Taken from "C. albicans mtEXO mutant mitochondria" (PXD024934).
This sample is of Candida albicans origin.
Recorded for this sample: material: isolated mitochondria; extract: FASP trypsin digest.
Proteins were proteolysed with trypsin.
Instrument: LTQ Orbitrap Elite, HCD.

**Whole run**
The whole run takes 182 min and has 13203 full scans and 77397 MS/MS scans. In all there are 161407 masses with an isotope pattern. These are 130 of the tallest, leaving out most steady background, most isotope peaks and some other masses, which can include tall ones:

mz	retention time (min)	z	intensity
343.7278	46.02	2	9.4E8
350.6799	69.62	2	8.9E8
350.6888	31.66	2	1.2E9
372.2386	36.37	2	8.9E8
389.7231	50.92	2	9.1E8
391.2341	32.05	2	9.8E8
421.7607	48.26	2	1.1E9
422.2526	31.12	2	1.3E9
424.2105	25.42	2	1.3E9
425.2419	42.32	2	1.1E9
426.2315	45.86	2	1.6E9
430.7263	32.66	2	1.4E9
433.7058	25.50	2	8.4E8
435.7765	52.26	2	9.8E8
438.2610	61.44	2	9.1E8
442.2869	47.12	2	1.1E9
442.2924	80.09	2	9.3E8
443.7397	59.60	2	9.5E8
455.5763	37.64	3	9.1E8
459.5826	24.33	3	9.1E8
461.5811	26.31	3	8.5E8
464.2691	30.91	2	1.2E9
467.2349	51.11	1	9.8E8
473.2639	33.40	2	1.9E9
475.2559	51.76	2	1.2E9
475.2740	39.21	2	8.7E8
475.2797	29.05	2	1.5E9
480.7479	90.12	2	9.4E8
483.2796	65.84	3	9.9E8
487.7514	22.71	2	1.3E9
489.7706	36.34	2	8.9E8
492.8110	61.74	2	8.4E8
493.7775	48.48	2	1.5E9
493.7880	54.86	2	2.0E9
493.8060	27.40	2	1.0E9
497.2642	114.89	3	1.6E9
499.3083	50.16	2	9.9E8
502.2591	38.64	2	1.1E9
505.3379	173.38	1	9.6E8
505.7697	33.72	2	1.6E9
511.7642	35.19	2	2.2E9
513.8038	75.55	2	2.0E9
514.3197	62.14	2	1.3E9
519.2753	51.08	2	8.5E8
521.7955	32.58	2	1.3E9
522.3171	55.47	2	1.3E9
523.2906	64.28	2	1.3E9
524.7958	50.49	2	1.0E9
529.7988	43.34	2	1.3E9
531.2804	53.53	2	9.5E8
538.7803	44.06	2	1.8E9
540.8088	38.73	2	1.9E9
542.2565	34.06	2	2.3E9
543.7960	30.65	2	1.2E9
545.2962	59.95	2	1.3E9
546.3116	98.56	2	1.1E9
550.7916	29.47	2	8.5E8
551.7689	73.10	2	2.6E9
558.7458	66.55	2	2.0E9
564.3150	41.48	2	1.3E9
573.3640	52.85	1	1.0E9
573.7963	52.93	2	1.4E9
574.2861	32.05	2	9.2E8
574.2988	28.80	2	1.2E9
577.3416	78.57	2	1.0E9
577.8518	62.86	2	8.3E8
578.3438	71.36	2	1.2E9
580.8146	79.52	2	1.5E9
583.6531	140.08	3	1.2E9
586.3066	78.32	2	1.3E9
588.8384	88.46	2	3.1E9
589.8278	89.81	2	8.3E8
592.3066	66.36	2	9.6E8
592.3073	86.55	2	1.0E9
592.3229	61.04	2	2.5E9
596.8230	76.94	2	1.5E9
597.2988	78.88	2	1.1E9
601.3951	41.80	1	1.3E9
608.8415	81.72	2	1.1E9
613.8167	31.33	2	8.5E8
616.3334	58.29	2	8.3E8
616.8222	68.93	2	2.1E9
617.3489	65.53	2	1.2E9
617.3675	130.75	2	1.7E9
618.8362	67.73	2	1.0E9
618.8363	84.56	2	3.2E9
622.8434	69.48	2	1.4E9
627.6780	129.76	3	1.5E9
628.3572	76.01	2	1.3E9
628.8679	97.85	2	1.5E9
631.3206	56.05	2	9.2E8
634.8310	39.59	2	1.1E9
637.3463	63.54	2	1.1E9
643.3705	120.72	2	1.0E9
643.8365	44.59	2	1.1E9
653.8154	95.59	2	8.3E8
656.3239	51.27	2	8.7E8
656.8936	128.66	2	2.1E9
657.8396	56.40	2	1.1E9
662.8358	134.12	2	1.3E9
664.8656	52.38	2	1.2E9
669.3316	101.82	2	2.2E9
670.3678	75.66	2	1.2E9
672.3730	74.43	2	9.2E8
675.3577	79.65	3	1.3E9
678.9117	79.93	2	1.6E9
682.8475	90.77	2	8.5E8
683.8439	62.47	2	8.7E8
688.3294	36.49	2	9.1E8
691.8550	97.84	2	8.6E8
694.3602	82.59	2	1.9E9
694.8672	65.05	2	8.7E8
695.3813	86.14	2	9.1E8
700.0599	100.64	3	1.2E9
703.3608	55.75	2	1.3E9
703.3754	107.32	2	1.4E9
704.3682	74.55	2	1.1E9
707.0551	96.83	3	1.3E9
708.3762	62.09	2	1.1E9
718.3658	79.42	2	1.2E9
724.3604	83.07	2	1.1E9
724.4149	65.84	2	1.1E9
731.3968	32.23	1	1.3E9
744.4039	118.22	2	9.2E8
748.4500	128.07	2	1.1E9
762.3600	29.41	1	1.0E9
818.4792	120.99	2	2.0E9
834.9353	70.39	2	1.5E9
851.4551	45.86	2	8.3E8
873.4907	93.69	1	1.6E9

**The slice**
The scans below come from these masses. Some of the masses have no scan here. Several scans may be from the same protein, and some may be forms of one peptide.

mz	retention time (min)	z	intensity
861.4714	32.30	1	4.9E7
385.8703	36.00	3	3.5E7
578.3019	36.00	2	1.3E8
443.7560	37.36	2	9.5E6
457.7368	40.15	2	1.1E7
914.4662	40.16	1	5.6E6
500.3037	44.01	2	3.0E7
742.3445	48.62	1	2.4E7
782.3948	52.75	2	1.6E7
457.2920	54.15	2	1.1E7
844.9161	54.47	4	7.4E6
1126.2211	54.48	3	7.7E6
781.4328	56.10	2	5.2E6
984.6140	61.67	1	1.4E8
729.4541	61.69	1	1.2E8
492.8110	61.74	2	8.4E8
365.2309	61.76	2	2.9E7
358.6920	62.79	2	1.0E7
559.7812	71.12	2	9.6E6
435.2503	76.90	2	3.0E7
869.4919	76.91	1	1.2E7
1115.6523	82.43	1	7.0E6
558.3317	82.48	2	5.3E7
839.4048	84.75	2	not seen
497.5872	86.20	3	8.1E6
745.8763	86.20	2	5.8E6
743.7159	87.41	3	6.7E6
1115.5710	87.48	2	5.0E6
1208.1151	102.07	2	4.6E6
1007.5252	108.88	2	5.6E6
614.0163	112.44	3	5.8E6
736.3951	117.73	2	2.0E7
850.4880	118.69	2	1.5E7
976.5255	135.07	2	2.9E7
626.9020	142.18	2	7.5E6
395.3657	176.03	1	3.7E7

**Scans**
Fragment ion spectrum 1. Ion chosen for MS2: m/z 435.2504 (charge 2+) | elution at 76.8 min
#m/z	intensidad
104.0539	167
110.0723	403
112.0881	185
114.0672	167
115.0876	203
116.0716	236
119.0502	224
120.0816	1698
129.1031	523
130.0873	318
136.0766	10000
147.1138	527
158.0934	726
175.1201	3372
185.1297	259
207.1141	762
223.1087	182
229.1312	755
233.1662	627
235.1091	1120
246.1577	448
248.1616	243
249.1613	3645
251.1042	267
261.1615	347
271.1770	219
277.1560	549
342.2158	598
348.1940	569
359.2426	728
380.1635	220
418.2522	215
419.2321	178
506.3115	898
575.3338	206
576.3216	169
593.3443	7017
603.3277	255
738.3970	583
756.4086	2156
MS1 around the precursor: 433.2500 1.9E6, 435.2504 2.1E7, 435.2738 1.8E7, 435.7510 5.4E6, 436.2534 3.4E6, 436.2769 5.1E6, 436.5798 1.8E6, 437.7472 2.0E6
Call: LYSFLAR (high)
From: Large ribosomal subunit protein eL18 (RPL18, A0A1D8PK43)
Peaks accounted for:
imm. R-17	112.09
imm. F	120.08
imm. Y	136.08
y1-17	158.09
y1	175.12
internal-LA	185.13
internal-SF-28	207.11
internal-YS-28	223.11
y2-17	229.13
internal-FL-28	233.17
internal-SF	235.11
y2	246.16
a2	249.16
internal-YS	251.10
internal-FL	261.16
b2	277.16
y3-17	342.22
internal-SFL	348.19
y3	359.24
internal-SFLA	419.23
y4	506.31
y5-18	575.33
y5-17	576.32
y5	593.34
y6-18	738.40
y6	756.41

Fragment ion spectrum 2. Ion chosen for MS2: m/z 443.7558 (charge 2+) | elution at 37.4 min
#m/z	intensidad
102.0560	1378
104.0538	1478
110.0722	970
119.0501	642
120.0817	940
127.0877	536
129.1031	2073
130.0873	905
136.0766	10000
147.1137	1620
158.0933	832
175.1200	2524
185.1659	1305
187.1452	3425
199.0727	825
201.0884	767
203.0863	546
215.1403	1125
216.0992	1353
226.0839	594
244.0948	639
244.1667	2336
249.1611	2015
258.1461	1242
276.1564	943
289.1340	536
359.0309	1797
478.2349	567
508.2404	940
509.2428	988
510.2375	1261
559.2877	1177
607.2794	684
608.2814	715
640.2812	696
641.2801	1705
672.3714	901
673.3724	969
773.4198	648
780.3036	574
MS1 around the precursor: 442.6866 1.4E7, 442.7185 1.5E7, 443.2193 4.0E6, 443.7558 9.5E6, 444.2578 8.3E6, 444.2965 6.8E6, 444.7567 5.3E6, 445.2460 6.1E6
Call: LTIAESPR (high)
From: Phosphate transporter (PHO84, A0A1D8PF54)
Peaks accounted for:
imm. E	102.06
y1-17	158.09
y1	175.12
a2	187.15
b2	215.14
y5	559.29
y6	672.37
y7	773.42

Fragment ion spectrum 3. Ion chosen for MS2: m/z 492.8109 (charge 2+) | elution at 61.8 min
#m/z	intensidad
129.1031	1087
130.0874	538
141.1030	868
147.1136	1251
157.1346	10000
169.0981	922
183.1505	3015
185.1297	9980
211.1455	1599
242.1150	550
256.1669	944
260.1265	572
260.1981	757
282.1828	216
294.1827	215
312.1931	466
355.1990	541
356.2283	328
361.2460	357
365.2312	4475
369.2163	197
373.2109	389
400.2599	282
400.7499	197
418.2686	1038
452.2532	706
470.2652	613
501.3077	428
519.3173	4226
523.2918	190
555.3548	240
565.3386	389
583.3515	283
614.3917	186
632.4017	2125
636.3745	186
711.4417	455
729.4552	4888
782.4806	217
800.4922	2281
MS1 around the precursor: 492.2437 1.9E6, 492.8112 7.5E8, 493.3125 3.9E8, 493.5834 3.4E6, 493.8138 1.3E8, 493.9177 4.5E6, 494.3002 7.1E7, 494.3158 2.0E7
Call: ALAPITGTLK (high)
From: Cytochrome c oxidase subunit 9, mitochondrial (COX9, A0A1D8PHI5)
Peaks accounted for:
y1-18	129.10
y1-17	130.09
internal-AP-28	141.10
y1	147.11
a2	157.13
internal-AP	169.10
internal-PI-28	183.15
b2	185.13
internal-PI	211.15
internal-TGT-18	242.12
b3	256.17
internal-TGT	260.13
y2	260.20
internal-LAP	282.18
internal-PIT-18	294.18
internal-PIT	312.19
y7-18^2+	356.23
y3	361.25
y7^2+	365.23
internal-PITG	369.22
internal-ITGT	373.21
y4-18	400.26
y8^2+	400.75
y4	418.27
internal-PITGT	470.27
y5-18	501.31
y5	519.32
internal-PITGTL	583.35
y6-18	614.39
y6	632.40
y7-18	711.44
y7	729.46
y8-18	782.48
y8	800.49

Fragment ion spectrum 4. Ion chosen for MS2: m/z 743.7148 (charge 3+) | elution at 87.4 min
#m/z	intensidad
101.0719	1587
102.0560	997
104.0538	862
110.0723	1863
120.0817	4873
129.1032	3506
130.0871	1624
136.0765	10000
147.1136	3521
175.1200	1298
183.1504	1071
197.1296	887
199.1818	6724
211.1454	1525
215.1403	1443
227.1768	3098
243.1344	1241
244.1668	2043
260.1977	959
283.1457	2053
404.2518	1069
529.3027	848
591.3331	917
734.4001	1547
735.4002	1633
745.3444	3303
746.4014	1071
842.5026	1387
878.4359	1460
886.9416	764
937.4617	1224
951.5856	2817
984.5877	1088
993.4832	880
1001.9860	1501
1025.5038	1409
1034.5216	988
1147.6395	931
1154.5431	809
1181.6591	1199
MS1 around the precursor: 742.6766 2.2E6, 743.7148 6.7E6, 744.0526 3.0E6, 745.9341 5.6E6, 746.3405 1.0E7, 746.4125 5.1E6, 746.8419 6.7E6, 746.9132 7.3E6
Call: LLETSC(+57.02)GSPHYAAPEIVSGLK (fairly high)
From: Serine/threonine-protein kinase GIN4 (GIN4, Q59W62)
Peaks accounted for:
imm. E	102.06
imm. H	110.07
y1-18	129.10
y1-17	130.09
imm. Y	136.08
y1	147.11
a2	199.18
internal-LE-28	215.14
b2	227.18
internal-LE	243.13
y2	260.20
y4	404.25
y8	842.50
y17-17^2+	878.44
y17^2+	886.94
y18^2+	937.46
y10	984.59
y19-17^2+	993.48
y19^2+	1001.99
y11	1147.64

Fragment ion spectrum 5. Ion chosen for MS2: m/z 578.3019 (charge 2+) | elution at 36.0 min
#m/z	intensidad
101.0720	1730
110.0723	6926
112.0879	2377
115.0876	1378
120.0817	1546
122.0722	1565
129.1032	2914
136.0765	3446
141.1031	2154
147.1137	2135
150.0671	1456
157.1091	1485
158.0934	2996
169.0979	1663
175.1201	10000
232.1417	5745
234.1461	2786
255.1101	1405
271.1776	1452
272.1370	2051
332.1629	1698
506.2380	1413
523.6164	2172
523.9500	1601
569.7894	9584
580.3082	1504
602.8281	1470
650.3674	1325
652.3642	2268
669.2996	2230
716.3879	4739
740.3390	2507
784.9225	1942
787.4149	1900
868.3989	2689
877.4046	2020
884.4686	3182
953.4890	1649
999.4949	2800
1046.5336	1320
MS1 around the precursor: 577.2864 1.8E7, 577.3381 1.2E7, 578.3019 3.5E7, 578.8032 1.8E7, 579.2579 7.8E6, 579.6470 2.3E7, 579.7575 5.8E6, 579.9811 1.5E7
Call: RDAYYAQLR (high)
From: Cytochrome c oxidase subunit 9, mitochondrial (COX9, A0A1D8PHI5)
Peaks accounted for:
imm. Q	101.07
imm. R-17	112.09
imm. Y	136.08
y1-18	157.11
y1-17	158.09
y1	175.12
b2-17	255.11
y2-17	271.18
b2	272.14
b4	506.24
prec-17^2+	569.79
y5	650.37
b5	669.30
b6	740.34
b7	868.40
y7	884.47
y8	999.49

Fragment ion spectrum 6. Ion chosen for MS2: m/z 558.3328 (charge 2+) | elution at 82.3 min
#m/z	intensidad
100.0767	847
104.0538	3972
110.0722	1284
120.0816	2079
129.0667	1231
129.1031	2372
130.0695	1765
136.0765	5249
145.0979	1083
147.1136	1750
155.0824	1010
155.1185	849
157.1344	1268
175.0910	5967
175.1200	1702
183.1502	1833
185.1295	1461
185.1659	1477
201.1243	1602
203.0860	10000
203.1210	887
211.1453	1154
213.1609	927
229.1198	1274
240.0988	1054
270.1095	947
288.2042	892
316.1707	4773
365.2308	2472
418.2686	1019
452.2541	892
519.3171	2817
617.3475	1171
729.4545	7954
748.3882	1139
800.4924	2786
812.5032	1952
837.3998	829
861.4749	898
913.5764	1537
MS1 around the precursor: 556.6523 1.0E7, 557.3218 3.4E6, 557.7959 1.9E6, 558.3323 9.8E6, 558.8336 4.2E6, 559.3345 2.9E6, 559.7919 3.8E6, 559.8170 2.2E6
Against scan 3, this peptide measures about 131.04 Da heavier. Recurring here: that scan's y1, y4, y5, y7, y7^2+ and y8. Shifted by that mass: that scan's b2 to 316.17 (b3 here).
Call: MALAPITGTLK (high)
From: Cytochrome c oxidase subunit 9, mitochondrial (COX9, A0A1D8PHI5)
Peaks accounted for:
imm. M	104.05
y1-18	129.10
y1	147.11
internal-AL-28	157.13
a2	175.09
internal-PI-28	183.15
internal-AL	185.13
b2	203.09
internal-PI	211.15
b3	316.17
y7^2+	365.23
y4	418.27
y5	519.32
y7	729.45
y8	800.49
y9	913.58

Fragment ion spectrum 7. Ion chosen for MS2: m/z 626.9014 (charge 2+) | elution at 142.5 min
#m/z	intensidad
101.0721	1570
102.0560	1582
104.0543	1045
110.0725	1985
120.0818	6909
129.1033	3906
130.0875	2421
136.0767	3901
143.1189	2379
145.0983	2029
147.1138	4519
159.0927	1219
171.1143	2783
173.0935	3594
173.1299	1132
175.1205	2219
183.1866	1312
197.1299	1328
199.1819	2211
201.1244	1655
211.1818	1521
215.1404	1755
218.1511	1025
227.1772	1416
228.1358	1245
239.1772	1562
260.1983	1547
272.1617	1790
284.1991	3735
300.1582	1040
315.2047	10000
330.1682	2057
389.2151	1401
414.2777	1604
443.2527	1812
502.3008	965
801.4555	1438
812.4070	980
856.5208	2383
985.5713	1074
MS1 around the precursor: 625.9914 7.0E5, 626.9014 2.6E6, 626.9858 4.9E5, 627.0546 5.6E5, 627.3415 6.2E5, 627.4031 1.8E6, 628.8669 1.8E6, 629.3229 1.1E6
Call: LGLLSELLVPAK (high)
From: Mitochondrial 15S rRNA processing factor CCM1 (CCM1, Q5A8W9)
Peaks accounted for:
imm. E	102.06
y1-18	129.10
y1-17	130.09
a2	143.12
y1	147.11
b2	171.11
y2-17	201.12
y2	218.15
b3	284.20
y3	315.20
internal-LSE	330.17
y4	414.28
internal-LLSE	443.25
y8	856.52

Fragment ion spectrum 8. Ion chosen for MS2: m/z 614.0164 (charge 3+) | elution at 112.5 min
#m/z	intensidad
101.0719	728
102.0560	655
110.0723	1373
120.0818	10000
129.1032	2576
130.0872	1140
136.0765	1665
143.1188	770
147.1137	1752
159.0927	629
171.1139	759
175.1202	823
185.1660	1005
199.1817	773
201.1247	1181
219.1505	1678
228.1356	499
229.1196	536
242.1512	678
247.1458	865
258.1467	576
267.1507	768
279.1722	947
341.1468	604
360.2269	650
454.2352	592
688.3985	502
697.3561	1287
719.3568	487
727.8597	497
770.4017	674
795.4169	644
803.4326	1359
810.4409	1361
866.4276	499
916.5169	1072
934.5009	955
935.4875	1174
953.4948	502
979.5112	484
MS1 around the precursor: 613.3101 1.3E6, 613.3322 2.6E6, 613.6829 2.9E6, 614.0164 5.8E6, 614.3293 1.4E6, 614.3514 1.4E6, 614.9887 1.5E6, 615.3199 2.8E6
Call: DLKPENLLLDSQLNVK as its M+1 isotope (high)
From: Serine/threonine-protein kinase GIN4 (GIN4, Q59W62)
Peaks accounted for:
imm. Q	101.07
imm. E	102.06
y1-18	129.10
y1-17	130.09
y1	147.11
a2	201.12
b2	229.12
internal-PEN	341.15
y3	360.23
internal-PENL	454.24
y6	688.40
b6	697.36
y7	803.43
b7	810.44
y8	916.52

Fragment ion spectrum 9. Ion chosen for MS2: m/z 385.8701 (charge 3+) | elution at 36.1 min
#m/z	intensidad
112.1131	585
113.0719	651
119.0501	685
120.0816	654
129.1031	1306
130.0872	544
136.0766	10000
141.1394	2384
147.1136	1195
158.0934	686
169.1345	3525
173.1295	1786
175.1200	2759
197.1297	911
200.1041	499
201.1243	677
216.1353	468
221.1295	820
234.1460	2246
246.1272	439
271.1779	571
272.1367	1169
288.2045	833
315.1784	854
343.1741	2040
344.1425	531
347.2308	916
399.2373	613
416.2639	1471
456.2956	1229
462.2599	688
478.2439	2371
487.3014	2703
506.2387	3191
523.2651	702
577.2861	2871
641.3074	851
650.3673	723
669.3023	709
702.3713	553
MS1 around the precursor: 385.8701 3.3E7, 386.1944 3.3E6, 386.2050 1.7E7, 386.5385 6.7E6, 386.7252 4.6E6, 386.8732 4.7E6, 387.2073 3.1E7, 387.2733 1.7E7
The same neutral mass as scan 5, in a different charge state and at about the same time. The peaks in common include scan 5's b2, b4, b5, y1 and y5.
Call: RDAYYAQLR (high)
From: Cytochrome c oxidase subunit 9, mitochondrial (COX9, A0A1D8PHI5)
Peaks accounted for:
imm. Y	136.08
y1-17	158.09
y1	175.12
internal-AQ	200.10
y2-17	271.18
b2	272.14
y2	288.20
a3	315.18
b3	343.17
y3-17	399.24
y3	416.26
a4	478.24
y4	487.30
b4	506.24
a5	641.31
y5	650.37
b5	669.30

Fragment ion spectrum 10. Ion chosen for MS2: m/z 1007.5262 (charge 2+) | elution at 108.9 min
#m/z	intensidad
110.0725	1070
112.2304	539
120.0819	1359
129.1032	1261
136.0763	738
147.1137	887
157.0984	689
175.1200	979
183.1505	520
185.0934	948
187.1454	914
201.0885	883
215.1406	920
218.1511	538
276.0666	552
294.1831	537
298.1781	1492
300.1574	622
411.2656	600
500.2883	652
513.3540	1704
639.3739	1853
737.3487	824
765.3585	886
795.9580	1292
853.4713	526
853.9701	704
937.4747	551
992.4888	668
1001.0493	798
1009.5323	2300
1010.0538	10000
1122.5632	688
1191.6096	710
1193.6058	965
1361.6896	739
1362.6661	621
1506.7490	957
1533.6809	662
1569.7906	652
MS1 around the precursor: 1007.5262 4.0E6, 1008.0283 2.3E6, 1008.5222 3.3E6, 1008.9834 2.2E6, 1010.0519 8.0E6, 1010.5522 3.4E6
Call: SPILNQLQQNINDNQFK (high)
From: Mitochondrial 15S rRNA processing factor CCM1 (CCM1, Q5A8W9)
Peaks accounted for:
imm. F	120.08
y1-18	129.10
y1	147.11
a2	157.10
b2	185.09
y2	294.18
b3	298.18
b4	411.27
y6	765.36
y8	992.49
y11	1361.69

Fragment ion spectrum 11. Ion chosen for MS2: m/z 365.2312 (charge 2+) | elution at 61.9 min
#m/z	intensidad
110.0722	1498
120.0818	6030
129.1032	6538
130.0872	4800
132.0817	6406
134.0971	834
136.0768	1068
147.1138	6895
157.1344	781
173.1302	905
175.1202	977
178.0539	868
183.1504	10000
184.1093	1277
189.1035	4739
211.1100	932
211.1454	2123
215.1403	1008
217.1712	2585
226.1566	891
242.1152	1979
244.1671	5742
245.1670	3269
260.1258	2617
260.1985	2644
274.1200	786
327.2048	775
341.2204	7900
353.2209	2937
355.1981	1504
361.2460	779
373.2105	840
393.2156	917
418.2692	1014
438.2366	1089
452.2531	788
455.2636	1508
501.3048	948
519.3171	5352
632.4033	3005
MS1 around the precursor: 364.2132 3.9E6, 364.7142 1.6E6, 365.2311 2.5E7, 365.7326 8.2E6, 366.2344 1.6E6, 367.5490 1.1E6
Against scan 3, this peptide measures about 255.16 Da lighter. The two peak together, so the shorter may have broken off the longer in the ion source. The peaks in common include scan 3's y1, y2, y3, y4, y5 and y6.
Call: PITGTLK (high)
From: Cytochrome c oxidase subunit 9, mitochondrial (COX9, A0A1D8PHI5)
Peaks accounted for:
y1-18	129.10
y1-17	130.09
y1	147.11
a2	183.15
b2	211.15
internal-TGT-18	242.12
internal-TGT	260.13
y2	260.20
y3	361.25
internal-ITGT	373.21
y4	418.27
b5-18	452.25
y5-18	501.30
y5	519.32
y6	632.40

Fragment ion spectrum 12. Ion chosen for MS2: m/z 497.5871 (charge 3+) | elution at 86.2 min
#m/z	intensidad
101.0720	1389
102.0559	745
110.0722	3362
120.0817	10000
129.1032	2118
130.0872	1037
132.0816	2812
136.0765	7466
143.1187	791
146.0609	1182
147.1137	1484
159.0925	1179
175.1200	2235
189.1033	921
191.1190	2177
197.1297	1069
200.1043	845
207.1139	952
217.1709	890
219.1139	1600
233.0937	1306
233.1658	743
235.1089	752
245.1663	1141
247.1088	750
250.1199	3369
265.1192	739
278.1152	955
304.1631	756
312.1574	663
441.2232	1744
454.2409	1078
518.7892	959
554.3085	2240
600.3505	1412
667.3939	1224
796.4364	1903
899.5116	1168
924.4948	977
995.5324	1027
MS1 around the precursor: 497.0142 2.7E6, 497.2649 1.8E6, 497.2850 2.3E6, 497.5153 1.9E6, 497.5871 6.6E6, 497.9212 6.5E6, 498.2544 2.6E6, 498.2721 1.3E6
Call: NYAFAQEILHER (high)
From: a variant or close relative of Mitochondrial 15S rRNA processing factor CCM1 (CCM1, Q5A8W9)
Peaks accounted for:
imm. Q	101.07
imm. E	102.06
imm. H	110.07
imm. F	120.08
imm. Y	136.08
y1	175.12
internal-AF-28	191.12
internal-AQ	200.10
internal-YA-28	207.11
internal-AF	219.11
internal-YA	235.11
a2	250.12
b2	278.12
y2	304.16
y3	441.22
y7-17^2+	454.24
y4	554.31
y5	667.39
y6	796.44
y7	924.49
y8	995.53

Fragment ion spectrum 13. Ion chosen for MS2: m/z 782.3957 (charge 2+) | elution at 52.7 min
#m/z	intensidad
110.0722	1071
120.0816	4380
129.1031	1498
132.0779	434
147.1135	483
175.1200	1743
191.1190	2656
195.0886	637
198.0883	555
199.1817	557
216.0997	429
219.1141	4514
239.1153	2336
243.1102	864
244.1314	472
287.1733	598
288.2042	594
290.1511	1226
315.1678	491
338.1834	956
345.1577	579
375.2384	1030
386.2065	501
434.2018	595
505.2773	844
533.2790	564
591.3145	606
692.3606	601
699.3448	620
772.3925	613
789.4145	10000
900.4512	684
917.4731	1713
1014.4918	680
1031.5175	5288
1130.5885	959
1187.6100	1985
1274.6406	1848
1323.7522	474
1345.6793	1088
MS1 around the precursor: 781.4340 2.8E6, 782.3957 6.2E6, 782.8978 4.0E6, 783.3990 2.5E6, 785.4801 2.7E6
Call: FAASGVNQPTSESLR (high)
From: High osmolarity signaling protein SHO1 (SHO1, Q5AQ36)
Peaks accounted for:
imm. F	120.08
y1	175.12
a2	191.12
internal-ASG-18	198.09
internal-ASG	216.10
b2	219.11
internal-NQ	243.11
internal-SGV	244.13
y2	288.20
b3	290.15
internal-ASGV	315.17
y3	375.24
y7-18^2+	386.21
b5	434.20
a6	505.28
b6	533.28
y5	591.31
y6	692.36
y7-17	772.39
y7	789.41
y8-17	900.45
y8	917.47
y9-17	1014.49
y9	1031.52
y10	1130.59
y11	1187.61
y12	1274.64
y13	1345.68

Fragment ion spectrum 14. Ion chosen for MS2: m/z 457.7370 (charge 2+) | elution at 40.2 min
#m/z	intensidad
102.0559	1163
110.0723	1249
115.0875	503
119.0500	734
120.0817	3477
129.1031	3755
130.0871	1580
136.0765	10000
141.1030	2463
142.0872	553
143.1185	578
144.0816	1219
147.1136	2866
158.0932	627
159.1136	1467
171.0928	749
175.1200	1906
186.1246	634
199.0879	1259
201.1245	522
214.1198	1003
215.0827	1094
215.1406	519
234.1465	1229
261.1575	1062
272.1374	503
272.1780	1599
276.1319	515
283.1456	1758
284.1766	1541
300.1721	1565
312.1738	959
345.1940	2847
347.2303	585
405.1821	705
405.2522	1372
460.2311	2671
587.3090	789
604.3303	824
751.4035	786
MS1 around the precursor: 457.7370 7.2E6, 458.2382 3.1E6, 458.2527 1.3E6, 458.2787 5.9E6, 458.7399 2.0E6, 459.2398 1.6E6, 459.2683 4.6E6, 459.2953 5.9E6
Call: YFQEISK (high)
From: Mitochondrial 15S rRNA processing factor CCM1 (CCM1, Q5A8W9)
Peaks accounted for:
imm. E	102.06
imm. F	120.08
y1-18	129.10
y1-17	130.09
imm. Y	136.08
y1	147.11
y2	234.15
a2	283.15
y3	347.23
internal-FQE	405.18
y5-17	587.31
y5	604.33
y6	751.40

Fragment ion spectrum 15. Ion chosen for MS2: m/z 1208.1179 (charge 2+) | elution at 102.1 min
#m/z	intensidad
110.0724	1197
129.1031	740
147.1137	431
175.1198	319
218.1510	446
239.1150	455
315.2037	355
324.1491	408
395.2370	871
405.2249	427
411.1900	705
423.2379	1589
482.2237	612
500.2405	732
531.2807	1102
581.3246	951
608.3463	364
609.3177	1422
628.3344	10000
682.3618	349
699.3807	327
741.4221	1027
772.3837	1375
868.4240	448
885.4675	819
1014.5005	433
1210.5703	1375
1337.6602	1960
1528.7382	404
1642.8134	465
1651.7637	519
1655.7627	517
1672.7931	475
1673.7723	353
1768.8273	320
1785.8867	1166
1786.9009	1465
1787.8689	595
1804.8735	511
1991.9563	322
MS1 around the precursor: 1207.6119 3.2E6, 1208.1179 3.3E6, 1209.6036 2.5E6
Call: no confident match
Seems to contain ions of: ALTHWYIETNENSILPPSEAK, 2+, precursor 1207.11. Ions: y1 147.11, y2 218.15, b4 423.24, y5 531.28, b5 609.32, y6 628.33, b7 885.47, b8 1014.50, b14 1672.79, b15 1785.89

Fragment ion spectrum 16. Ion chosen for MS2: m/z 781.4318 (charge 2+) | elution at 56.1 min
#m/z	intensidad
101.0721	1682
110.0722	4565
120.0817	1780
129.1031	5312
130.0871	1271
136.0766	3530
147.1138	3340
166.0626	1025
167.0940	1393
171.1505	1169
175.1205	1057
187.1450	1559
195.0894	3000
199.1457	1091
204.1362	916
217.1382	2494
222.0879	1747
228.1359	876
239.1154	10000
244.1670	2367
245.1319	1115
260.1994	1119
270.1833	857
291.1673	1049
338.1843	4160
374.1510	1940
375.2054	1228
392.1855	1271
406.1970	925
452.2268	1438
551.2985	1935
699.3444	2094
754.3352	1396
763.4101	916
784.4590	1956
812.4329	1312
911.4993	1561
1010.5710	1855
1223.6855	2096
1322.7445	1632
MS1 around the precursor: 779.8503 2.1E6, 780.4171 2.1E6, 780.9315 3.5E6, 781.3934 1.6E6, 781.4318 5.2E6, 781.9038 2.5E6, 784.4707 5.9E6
Call: unassigned

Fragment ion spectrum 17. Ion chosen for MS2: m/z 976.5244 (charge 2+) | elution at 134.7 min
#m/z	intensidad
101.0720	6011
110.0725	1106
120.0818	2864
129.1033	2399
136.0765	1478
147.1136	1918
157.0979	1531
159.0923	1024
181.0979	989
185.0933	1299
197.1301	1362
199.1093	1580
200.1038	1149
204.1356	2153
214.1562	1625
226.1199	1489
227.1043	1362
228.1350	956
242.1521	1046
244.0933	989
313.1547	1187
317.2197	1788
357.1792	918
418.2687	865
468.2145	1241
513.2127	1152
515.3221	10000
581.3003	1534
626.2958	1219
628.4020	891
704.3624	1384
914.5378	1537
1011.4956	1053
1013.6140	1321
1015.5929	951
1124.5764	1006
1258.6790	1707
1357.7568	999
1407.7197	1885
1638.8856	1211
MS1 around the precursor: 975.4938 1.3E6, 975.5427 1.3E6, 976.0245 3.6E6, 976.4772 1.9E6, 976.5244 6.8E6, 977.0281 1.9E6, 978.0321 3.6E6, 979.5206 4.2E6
Call: unassigned
Seems to contain ions of: SPQPDWNIVSQAIPTLGK, 2+, precursor 976.02. Ions: y1 147.11, b2 185.09, y2 204.14, y3 317.22, y4 418.27, y5 515.32, y6 628.40, y15 1638.89

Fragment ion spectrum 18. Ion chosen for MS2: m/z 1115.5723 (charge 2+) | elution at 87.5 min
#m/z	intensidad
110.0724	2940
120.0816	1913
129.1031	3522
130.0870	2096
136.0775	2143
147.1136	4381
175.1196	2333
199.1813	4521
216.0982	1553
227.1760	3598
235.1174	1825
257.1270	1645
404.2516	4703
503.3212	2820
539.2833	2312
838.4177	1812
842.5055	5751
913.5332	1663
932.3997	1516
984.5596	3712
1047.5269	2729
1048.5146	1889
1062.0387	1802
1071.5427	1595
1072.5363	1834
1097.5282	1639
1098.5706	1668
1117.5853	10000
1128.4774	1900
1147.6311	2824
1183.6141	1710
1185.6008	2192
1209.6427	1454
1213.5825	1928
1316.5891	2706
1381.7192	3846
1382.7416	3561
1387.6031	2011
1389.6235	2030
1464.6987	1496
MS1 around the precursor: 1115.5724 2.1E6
Call: LLETSC(+57.02)GSPHYAAPEIVSGLK as its M+1 isotope (fairly high)
From: Serine/threonine-protein kinase GIN4 (GIN4, Q59W62)
Peaks accounted for:
imm. H	110.07
y1-18	129.10
y1-17	130.09
imm. Y	136.08
y1	147.11
a2	199.18
b2	227.18
internal-PH	235.12
y4	404.25
y5	503.32
y8	842.51
y9	913.53
y10	984.56
y11	1147.63
b12	1316.59

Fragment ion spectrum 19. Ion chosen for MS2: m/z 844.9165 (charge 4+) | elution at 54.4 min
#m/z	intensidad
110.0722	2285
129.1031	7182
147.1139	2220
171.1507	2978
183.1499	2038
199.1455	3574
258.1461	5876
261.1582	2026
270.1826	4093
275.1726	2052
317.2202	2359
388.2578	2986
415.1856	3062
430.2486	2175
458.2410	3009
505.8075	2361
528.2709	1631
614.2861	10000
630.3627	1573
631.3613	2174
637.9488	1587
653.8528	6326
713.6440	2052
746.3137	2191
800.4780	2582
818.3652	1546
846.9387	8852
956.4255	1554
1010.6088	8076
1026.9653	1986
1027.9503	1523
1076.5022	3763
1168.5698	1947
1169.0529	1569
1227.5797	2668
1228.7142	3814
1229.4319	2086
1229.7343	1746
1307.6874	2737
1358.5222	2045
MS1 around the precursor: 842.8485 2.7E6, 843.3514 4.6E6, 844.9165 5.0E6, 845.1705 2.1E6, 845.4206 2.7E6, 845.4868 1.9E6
Call: GQGHEQLGSGSHNHNANNANNNIPIGAGNAIIGK as its M+1 isotope (very low) / GQGHEQLGSGSHNHN(+0.98)ANNANNNIPIGAGNAIIGK (very low) / GQGHEQLGSGSHNHNAN(+0.98)NANNNIPIGAGNAIIGK (very low) / GQGHEQLGSGSHN(+0.98)HNANNANNNIPIGAGNAIIGK (very low)
From: High osmolarity signaling protein SHO1 (SHO1, Q5AQ36), if the peptide is right
Peaks accounted for (top candidate):
imm. H	110.07
y1-18	129.10
y1	147.11
y3	317.22
y11^2+	505.81
b21^3+	713.64
y9	800.48
y11	1010.61

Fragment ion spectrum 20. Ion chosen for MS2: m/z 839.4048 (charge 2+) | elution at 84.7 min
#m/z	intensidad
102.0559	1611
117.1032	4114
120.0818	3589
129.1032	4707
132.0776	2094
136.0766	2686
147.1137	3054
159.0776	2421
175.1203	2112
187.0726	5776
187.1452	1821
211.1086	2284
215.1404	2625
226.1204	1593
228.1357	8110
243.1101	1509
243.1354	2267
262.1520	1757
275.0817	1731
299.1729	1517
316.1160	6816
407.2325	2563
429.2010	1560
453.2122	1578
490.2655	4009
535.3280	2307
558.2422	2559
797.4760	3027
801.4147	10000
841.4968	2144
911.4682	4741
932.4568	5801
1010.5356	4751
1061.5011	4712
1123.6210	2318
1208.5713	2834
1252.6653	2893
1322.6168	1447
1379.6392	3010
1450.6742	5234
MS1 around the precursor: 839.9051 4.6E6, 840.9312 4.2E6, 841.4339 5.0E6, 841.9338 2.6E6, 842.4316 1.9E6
Call: VQAGNFEMPVDEVSR (high)
From: Serine/threonine-protein kinase GIN4 (GIN4, Q59W62)
Peaks accounted for:
imm. E	102.06
imm. F	120.08
y1	175.12
b2-17	211.11
b2	228.14
internal-AGN	243.11
y2	262.15
b3	299.17
b5-17	453.21
y4	490.27
y7	801.41
y8	932.46
y9	1061.50
y10	1208.57
y11	1322.62
y12	1379.64
y13	1450.67

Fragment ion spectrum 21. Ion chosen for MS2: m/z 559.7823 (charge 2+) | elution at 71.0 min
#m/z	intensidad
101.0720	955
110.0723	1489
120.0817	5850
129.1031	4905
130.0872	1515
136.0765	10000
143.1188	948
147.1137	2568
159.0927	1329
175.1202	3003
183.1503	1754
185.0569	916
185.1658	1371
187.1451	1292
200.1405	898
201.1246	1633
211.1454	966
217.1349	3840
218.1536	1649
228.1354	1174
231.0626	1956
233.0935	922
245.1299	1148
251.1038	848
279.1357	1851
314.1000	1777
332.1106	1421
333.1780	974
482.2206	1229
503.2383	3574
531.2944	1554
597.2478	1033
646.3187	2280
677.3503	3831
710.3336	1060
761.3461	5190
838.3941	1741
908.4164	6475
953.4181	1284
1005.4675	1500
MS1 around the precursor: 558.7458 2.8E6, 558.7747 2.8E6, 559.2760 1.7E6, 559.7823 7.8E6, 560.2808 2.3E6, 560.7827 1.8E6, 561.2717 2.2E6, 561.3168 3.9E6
Call: LPFDDENIR (high)
From: Serine/threonine-protein kinase GIN4 (GIN4, Q59W62) (or a close relative)
Peaks accounted for:
imm. F	120.08
y1	175.12
a2	183.15
b2	211.15
y8^2+	503.24
y4	531.29
y5	646.32
y6	761.35
y7	908.42
y8	1005.47
Likely interfering peptide: YDGALDC(+57.02)FR, 2+, precursor 558.75. Ions: y3 482.22, y4 597.25, y5 710.33, y7 838.39, y8 953.42

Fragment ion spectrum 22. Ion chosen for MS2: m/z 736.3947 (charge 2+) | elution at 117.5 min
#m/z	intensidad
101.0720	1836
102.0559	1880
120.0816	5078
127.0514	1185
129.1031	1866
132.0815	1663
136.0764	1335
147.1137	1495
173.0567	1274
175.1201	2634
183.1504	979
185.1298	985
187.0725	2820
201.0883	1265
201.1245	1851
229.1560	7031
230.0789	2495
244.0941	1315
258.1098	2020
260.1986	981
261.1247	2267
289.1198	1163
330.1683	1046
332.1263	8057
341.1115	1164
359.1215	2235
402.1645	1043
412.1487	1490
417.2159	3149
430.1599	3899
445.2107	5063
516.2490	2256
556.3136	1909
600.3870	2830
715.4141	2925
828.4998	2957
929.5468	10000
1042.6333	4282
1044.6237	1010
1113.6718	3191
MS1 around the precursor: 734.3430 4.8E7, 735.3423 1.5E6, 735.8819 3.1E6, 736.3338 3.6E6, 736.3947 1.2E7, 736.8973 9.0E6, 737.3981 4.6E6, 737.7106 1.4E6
Call: N(+0.98)GGEAITLDQLALR (high)
From: Large ribosomal subunit protein eL18 (RPL18, A0A1D8PK43)
Peaks accounted for:
imm. Q	101.07
imm. E	102.06
b2	173.06
y1	175.12
b3	230.08
internal-GGE	244.09
internal-GEA	258.11
internal-TLD	330.17
b4-18	341.11
b4	359.12
a5	402.16
b5-18	412.15
b5	430.16
y5	600.39
y6	715.41
y7	828.50
y8	929.55
y9	1042.63
y10	1113.67

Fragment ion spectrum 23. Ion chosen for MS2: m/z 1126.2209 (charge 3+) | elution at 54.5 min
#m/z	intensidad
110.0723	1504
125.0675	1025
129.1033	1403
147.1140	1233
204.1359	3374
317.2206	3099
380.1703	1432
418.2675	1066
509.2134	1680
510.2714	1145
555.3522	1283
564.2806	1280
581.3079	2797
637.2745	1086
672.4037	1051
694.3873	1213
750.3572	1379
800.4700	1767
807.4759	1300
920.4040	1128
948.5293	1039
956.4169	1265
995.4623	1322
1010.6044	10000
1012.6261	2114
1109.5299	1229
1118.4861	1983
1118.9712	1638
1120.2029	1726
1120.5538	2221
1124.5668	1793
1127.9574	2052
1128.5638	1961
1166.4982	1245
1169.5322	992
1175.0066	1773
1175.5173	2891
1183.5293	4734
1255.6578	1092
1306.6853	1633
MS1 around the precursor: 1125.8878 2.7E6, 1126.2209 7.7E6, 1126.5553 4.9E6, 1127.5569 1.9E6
Call: GQGHEQLGSGSHNHNANNANNNIPIGAGNAIIGK as its M+1 isotope (fairly high)
From: High osmolarity signaling protein SHO1 (SHO1, Q5AQ36)
Peaks accounted for:
imm. H	110.07
y1-18	129.10
y1	147.11
y2	204.14
y3	317.22
b4	380.17
b5	509.21
internal-PIGAGN	510.27
b6	637.27
y7	672.40
b7	750.36
y9	800.47
b18^2+	920.40
y11	1010.60
prec-17^3+	1120.20
b23-17^2+	1175.01
b12	1175.52
b23^2+	1183.53

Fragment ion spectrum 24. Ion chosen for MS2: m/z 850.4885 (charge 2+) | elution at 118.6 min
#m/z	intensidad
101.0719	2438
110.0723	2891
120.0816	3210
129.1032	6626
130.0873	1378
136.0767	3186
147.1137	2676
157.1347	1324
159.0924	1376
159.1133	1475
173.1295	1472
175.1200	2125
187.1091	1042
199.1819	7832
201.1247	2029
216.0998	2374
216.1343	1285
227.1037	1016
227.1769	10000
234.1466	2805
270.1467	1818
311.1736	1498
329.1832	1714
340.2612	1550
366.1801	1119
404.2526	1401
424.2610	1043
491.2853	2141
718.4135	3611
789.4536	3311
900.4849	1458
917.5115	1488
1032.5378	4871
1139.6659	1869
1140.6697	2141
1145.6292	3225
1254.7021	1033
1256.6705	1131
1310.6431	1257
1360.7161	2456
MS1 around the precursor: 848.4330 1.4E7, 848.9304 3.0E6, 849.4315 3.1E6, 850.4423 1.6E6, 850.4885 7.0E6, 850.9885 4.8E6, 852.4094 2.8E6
Call: LLLSQLDQAGGLSGLSK (high)
From: Mitochondrial 15S rRNA processing factor CCM1 (CCM1, Q5A8W9)
Peaks accounted for:
imm. Q	101.07
y1-18	129.10
y1-17	130.09
y1	147.11
internal-LS-28	173.13
a2	199.18
internal-LS	201.12
internal-SQ	216.10
y2-18	216.13
b2	227.18
y2	234.15
internal-LSQ-18	311.17
internal-LSQ	329.18
b3	340.26
y4	404.25
y5	491.29
y8	718.41
y9	789.45
y10-17	900.48
y10	917.51
y11	1032.54
y12	1145.63
y14	1360.72

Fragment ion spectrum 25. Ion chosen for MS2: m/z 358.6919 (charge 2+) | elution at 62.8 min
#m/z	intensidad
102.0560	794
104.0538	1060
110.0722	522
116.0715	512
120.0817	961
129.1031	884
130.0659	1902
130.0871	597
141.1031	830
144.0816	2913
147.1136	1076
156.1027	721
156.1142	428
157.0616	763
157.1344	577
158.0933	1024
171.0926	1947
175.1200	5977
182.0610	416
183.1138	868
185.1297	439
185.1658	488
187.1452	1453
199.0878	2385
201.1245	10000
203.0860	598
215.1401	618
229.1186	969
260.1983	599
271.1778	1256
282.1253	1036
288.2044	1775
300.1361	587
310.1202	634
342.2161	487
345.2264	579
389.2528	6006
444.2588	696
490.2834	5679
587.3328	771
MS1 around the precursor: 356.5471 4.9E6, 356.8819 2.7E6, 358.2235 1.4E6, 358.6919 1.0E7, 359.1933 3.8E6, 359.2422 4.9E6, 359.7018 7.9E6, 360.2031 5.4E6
Call: not identified

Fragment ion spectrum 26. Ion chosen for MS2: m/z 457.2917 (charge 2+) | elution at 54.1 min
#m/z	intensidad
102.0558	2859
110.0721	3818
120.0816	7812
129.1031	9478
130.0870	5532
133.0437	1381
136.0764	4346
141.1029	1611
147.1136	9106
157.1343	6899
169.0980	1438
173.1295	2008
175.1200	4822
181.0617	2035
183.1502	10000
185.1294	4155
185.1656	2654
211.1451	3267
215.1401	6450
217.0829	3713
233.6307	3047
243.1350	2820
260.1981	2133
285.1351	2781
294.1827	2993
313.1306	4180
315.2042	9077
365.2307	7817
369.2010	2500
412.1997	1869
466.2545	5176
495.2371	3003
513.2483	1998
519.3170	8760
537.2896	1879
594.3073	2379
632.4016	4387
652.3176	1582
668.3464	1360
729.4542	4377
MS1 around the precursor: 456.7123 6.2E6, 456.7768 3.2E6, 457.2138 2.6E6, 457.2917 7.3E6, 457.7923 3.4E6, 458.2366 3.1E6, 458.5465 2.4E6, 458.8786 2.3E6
Relative to scan 3, the neutral mass is about 71.04 Da lighter. The peaks in common include scan 3's y1, y2, y5, y6, y7 and y7^2+. Shifted by that mass: scan 3's b3 to 185.13 (b2 here).
Call: LAPITGTLK (high)
From: Cytochrome c oxidase subunit 9, mitochondrial (COX9, A0A1D8PHI5)
Peaks accounted for:
y1-18	129.10
y1-17	130.09
y1	147.11
a2	157.13
b2	185.13
y2	260.20
y7^2+	365.23
y5	519.32
y6	632.40
y7	729.45

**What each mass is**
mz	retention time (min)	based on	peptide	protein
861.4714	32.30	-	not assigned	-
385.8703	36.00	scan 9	RDAYYAQLR	COX9
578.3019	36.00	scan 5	RDAYYAQLR	COX9
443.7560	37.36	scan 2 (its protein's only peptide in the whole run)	LTIAESPR	PHO84 (rests on one peptide)
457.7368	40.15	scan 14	YFQEISK	CCM1
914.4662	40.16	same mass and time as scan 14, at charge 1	YFQEISK	CCM1
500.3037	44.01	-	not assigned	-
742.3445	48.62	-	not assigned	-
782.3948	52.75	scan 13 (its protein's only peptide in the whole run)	FAASGVNQPTSESLR	SHO1 (rests on one peptide)
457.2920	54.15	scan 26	LAPITGTLK	COX9
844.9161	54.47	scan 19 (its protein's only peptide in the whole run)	GQGHEQLGSGSHNHNANNANNNIPIGAGNAIIGK as its M+1 isotope (only a guess)	SHO1, if the peptide is right (rests on one peptide)
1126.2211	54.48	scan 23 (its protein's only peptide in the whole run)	GQGHEQLGSGSHNHNANNANNNIPIGAGNAIIGK as its M+1 isotope	SHO1 (rests on one peptide)
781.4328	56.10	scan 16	not assigned	-
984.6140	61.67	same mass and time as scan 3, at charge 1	ALAPITGTLK	COX9
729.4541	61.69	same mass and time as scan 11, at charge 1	PITGTLK	COX9
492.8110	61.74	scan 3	ALAPITGTLK	COX9
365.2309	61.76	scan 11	PITGTLK	COX9
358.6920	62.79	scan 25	not assigned	-
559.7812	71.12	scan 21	LPFDDENIR	GIN4 (or a close relative)
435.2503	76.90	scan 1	LYSFLAR	RPL18
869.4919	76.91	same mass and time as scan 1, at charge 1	LYSFLAR	RPL18
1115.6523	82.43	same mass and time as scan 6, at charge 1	MALAPITGTLK	COX9
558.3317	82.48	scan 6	MALAPITGTLK	COX9
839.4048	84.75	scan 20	VQAGNFEMPVDEVSR	GIN4
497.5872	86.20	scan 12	NYAFAQEILHER	a variant or close relative of CCM1
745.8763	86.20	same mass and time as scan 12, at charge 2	NYAFAQEILHER	a variant or close relative of CCM1
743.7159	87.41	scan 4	LLETSC(+57.02)GSPHYAAPEIVSGLK	GIN4
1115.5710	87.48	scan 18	LLETSC(+57.02)GSPHYAAPEIVSGLK as its M+1 isotope	GIN4
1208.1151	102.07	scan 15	not assigned	-
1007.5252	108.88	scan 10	SPILNQLQQNINDNQFK	CCM1
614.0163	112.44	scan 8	DLKPENLLLDSQLNVK as its M+1 isotope	GIN4
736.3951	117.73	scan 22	N(+0.98)GGEAITLDQLALR	RPL18
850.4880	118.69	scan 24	LLLSQLDQAGGLSGLSK	CCM1
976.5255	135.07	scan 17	not assigned	-
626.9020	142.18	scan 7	LGLLSELLVPAK	CCM1
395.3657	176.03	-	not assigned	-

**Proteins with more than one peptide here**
- Scans 1 and 22: 2 peptides of Large ribosomal subunit protein eL18 (RPL18, A0A1D8PK43). These scans cover residues 32-38 and 117-130 of its 186 residues.
- Scans 3, 5, 6, 9, 11 and 26: 5 peptides of Cytochrome c oxidase subunit 9, mitochondrial (COX9, A0A1D8PHI5). These scans cover residues 1-11 and 44-52 of its 61 residues.
- Scans 4, 8, 18, 20 and 21: 4 peptides of Serine/threonine-protein kinase GIN4 (GIN4, Q59W62). These scans cover residues 158-173, 188-208, 231-239 and 245-259 of its 1349 residues. 1 of the peptides could also come from a close relative.
- Scans 7, 10, 12, 14 and 24: 5 peptides of Mitochondrial 15S rRNA processing factor CCM1 (CCM1, Q5A8W9) or of its close relatives.
- Scans 13 and 23: 2 peptides of High osmolarity signaling protein SHO1 (SHO1, Q5AQ36). These scans cover residues 141-174 and 184-198 of its 388 residues. Scan 19 may belong here too.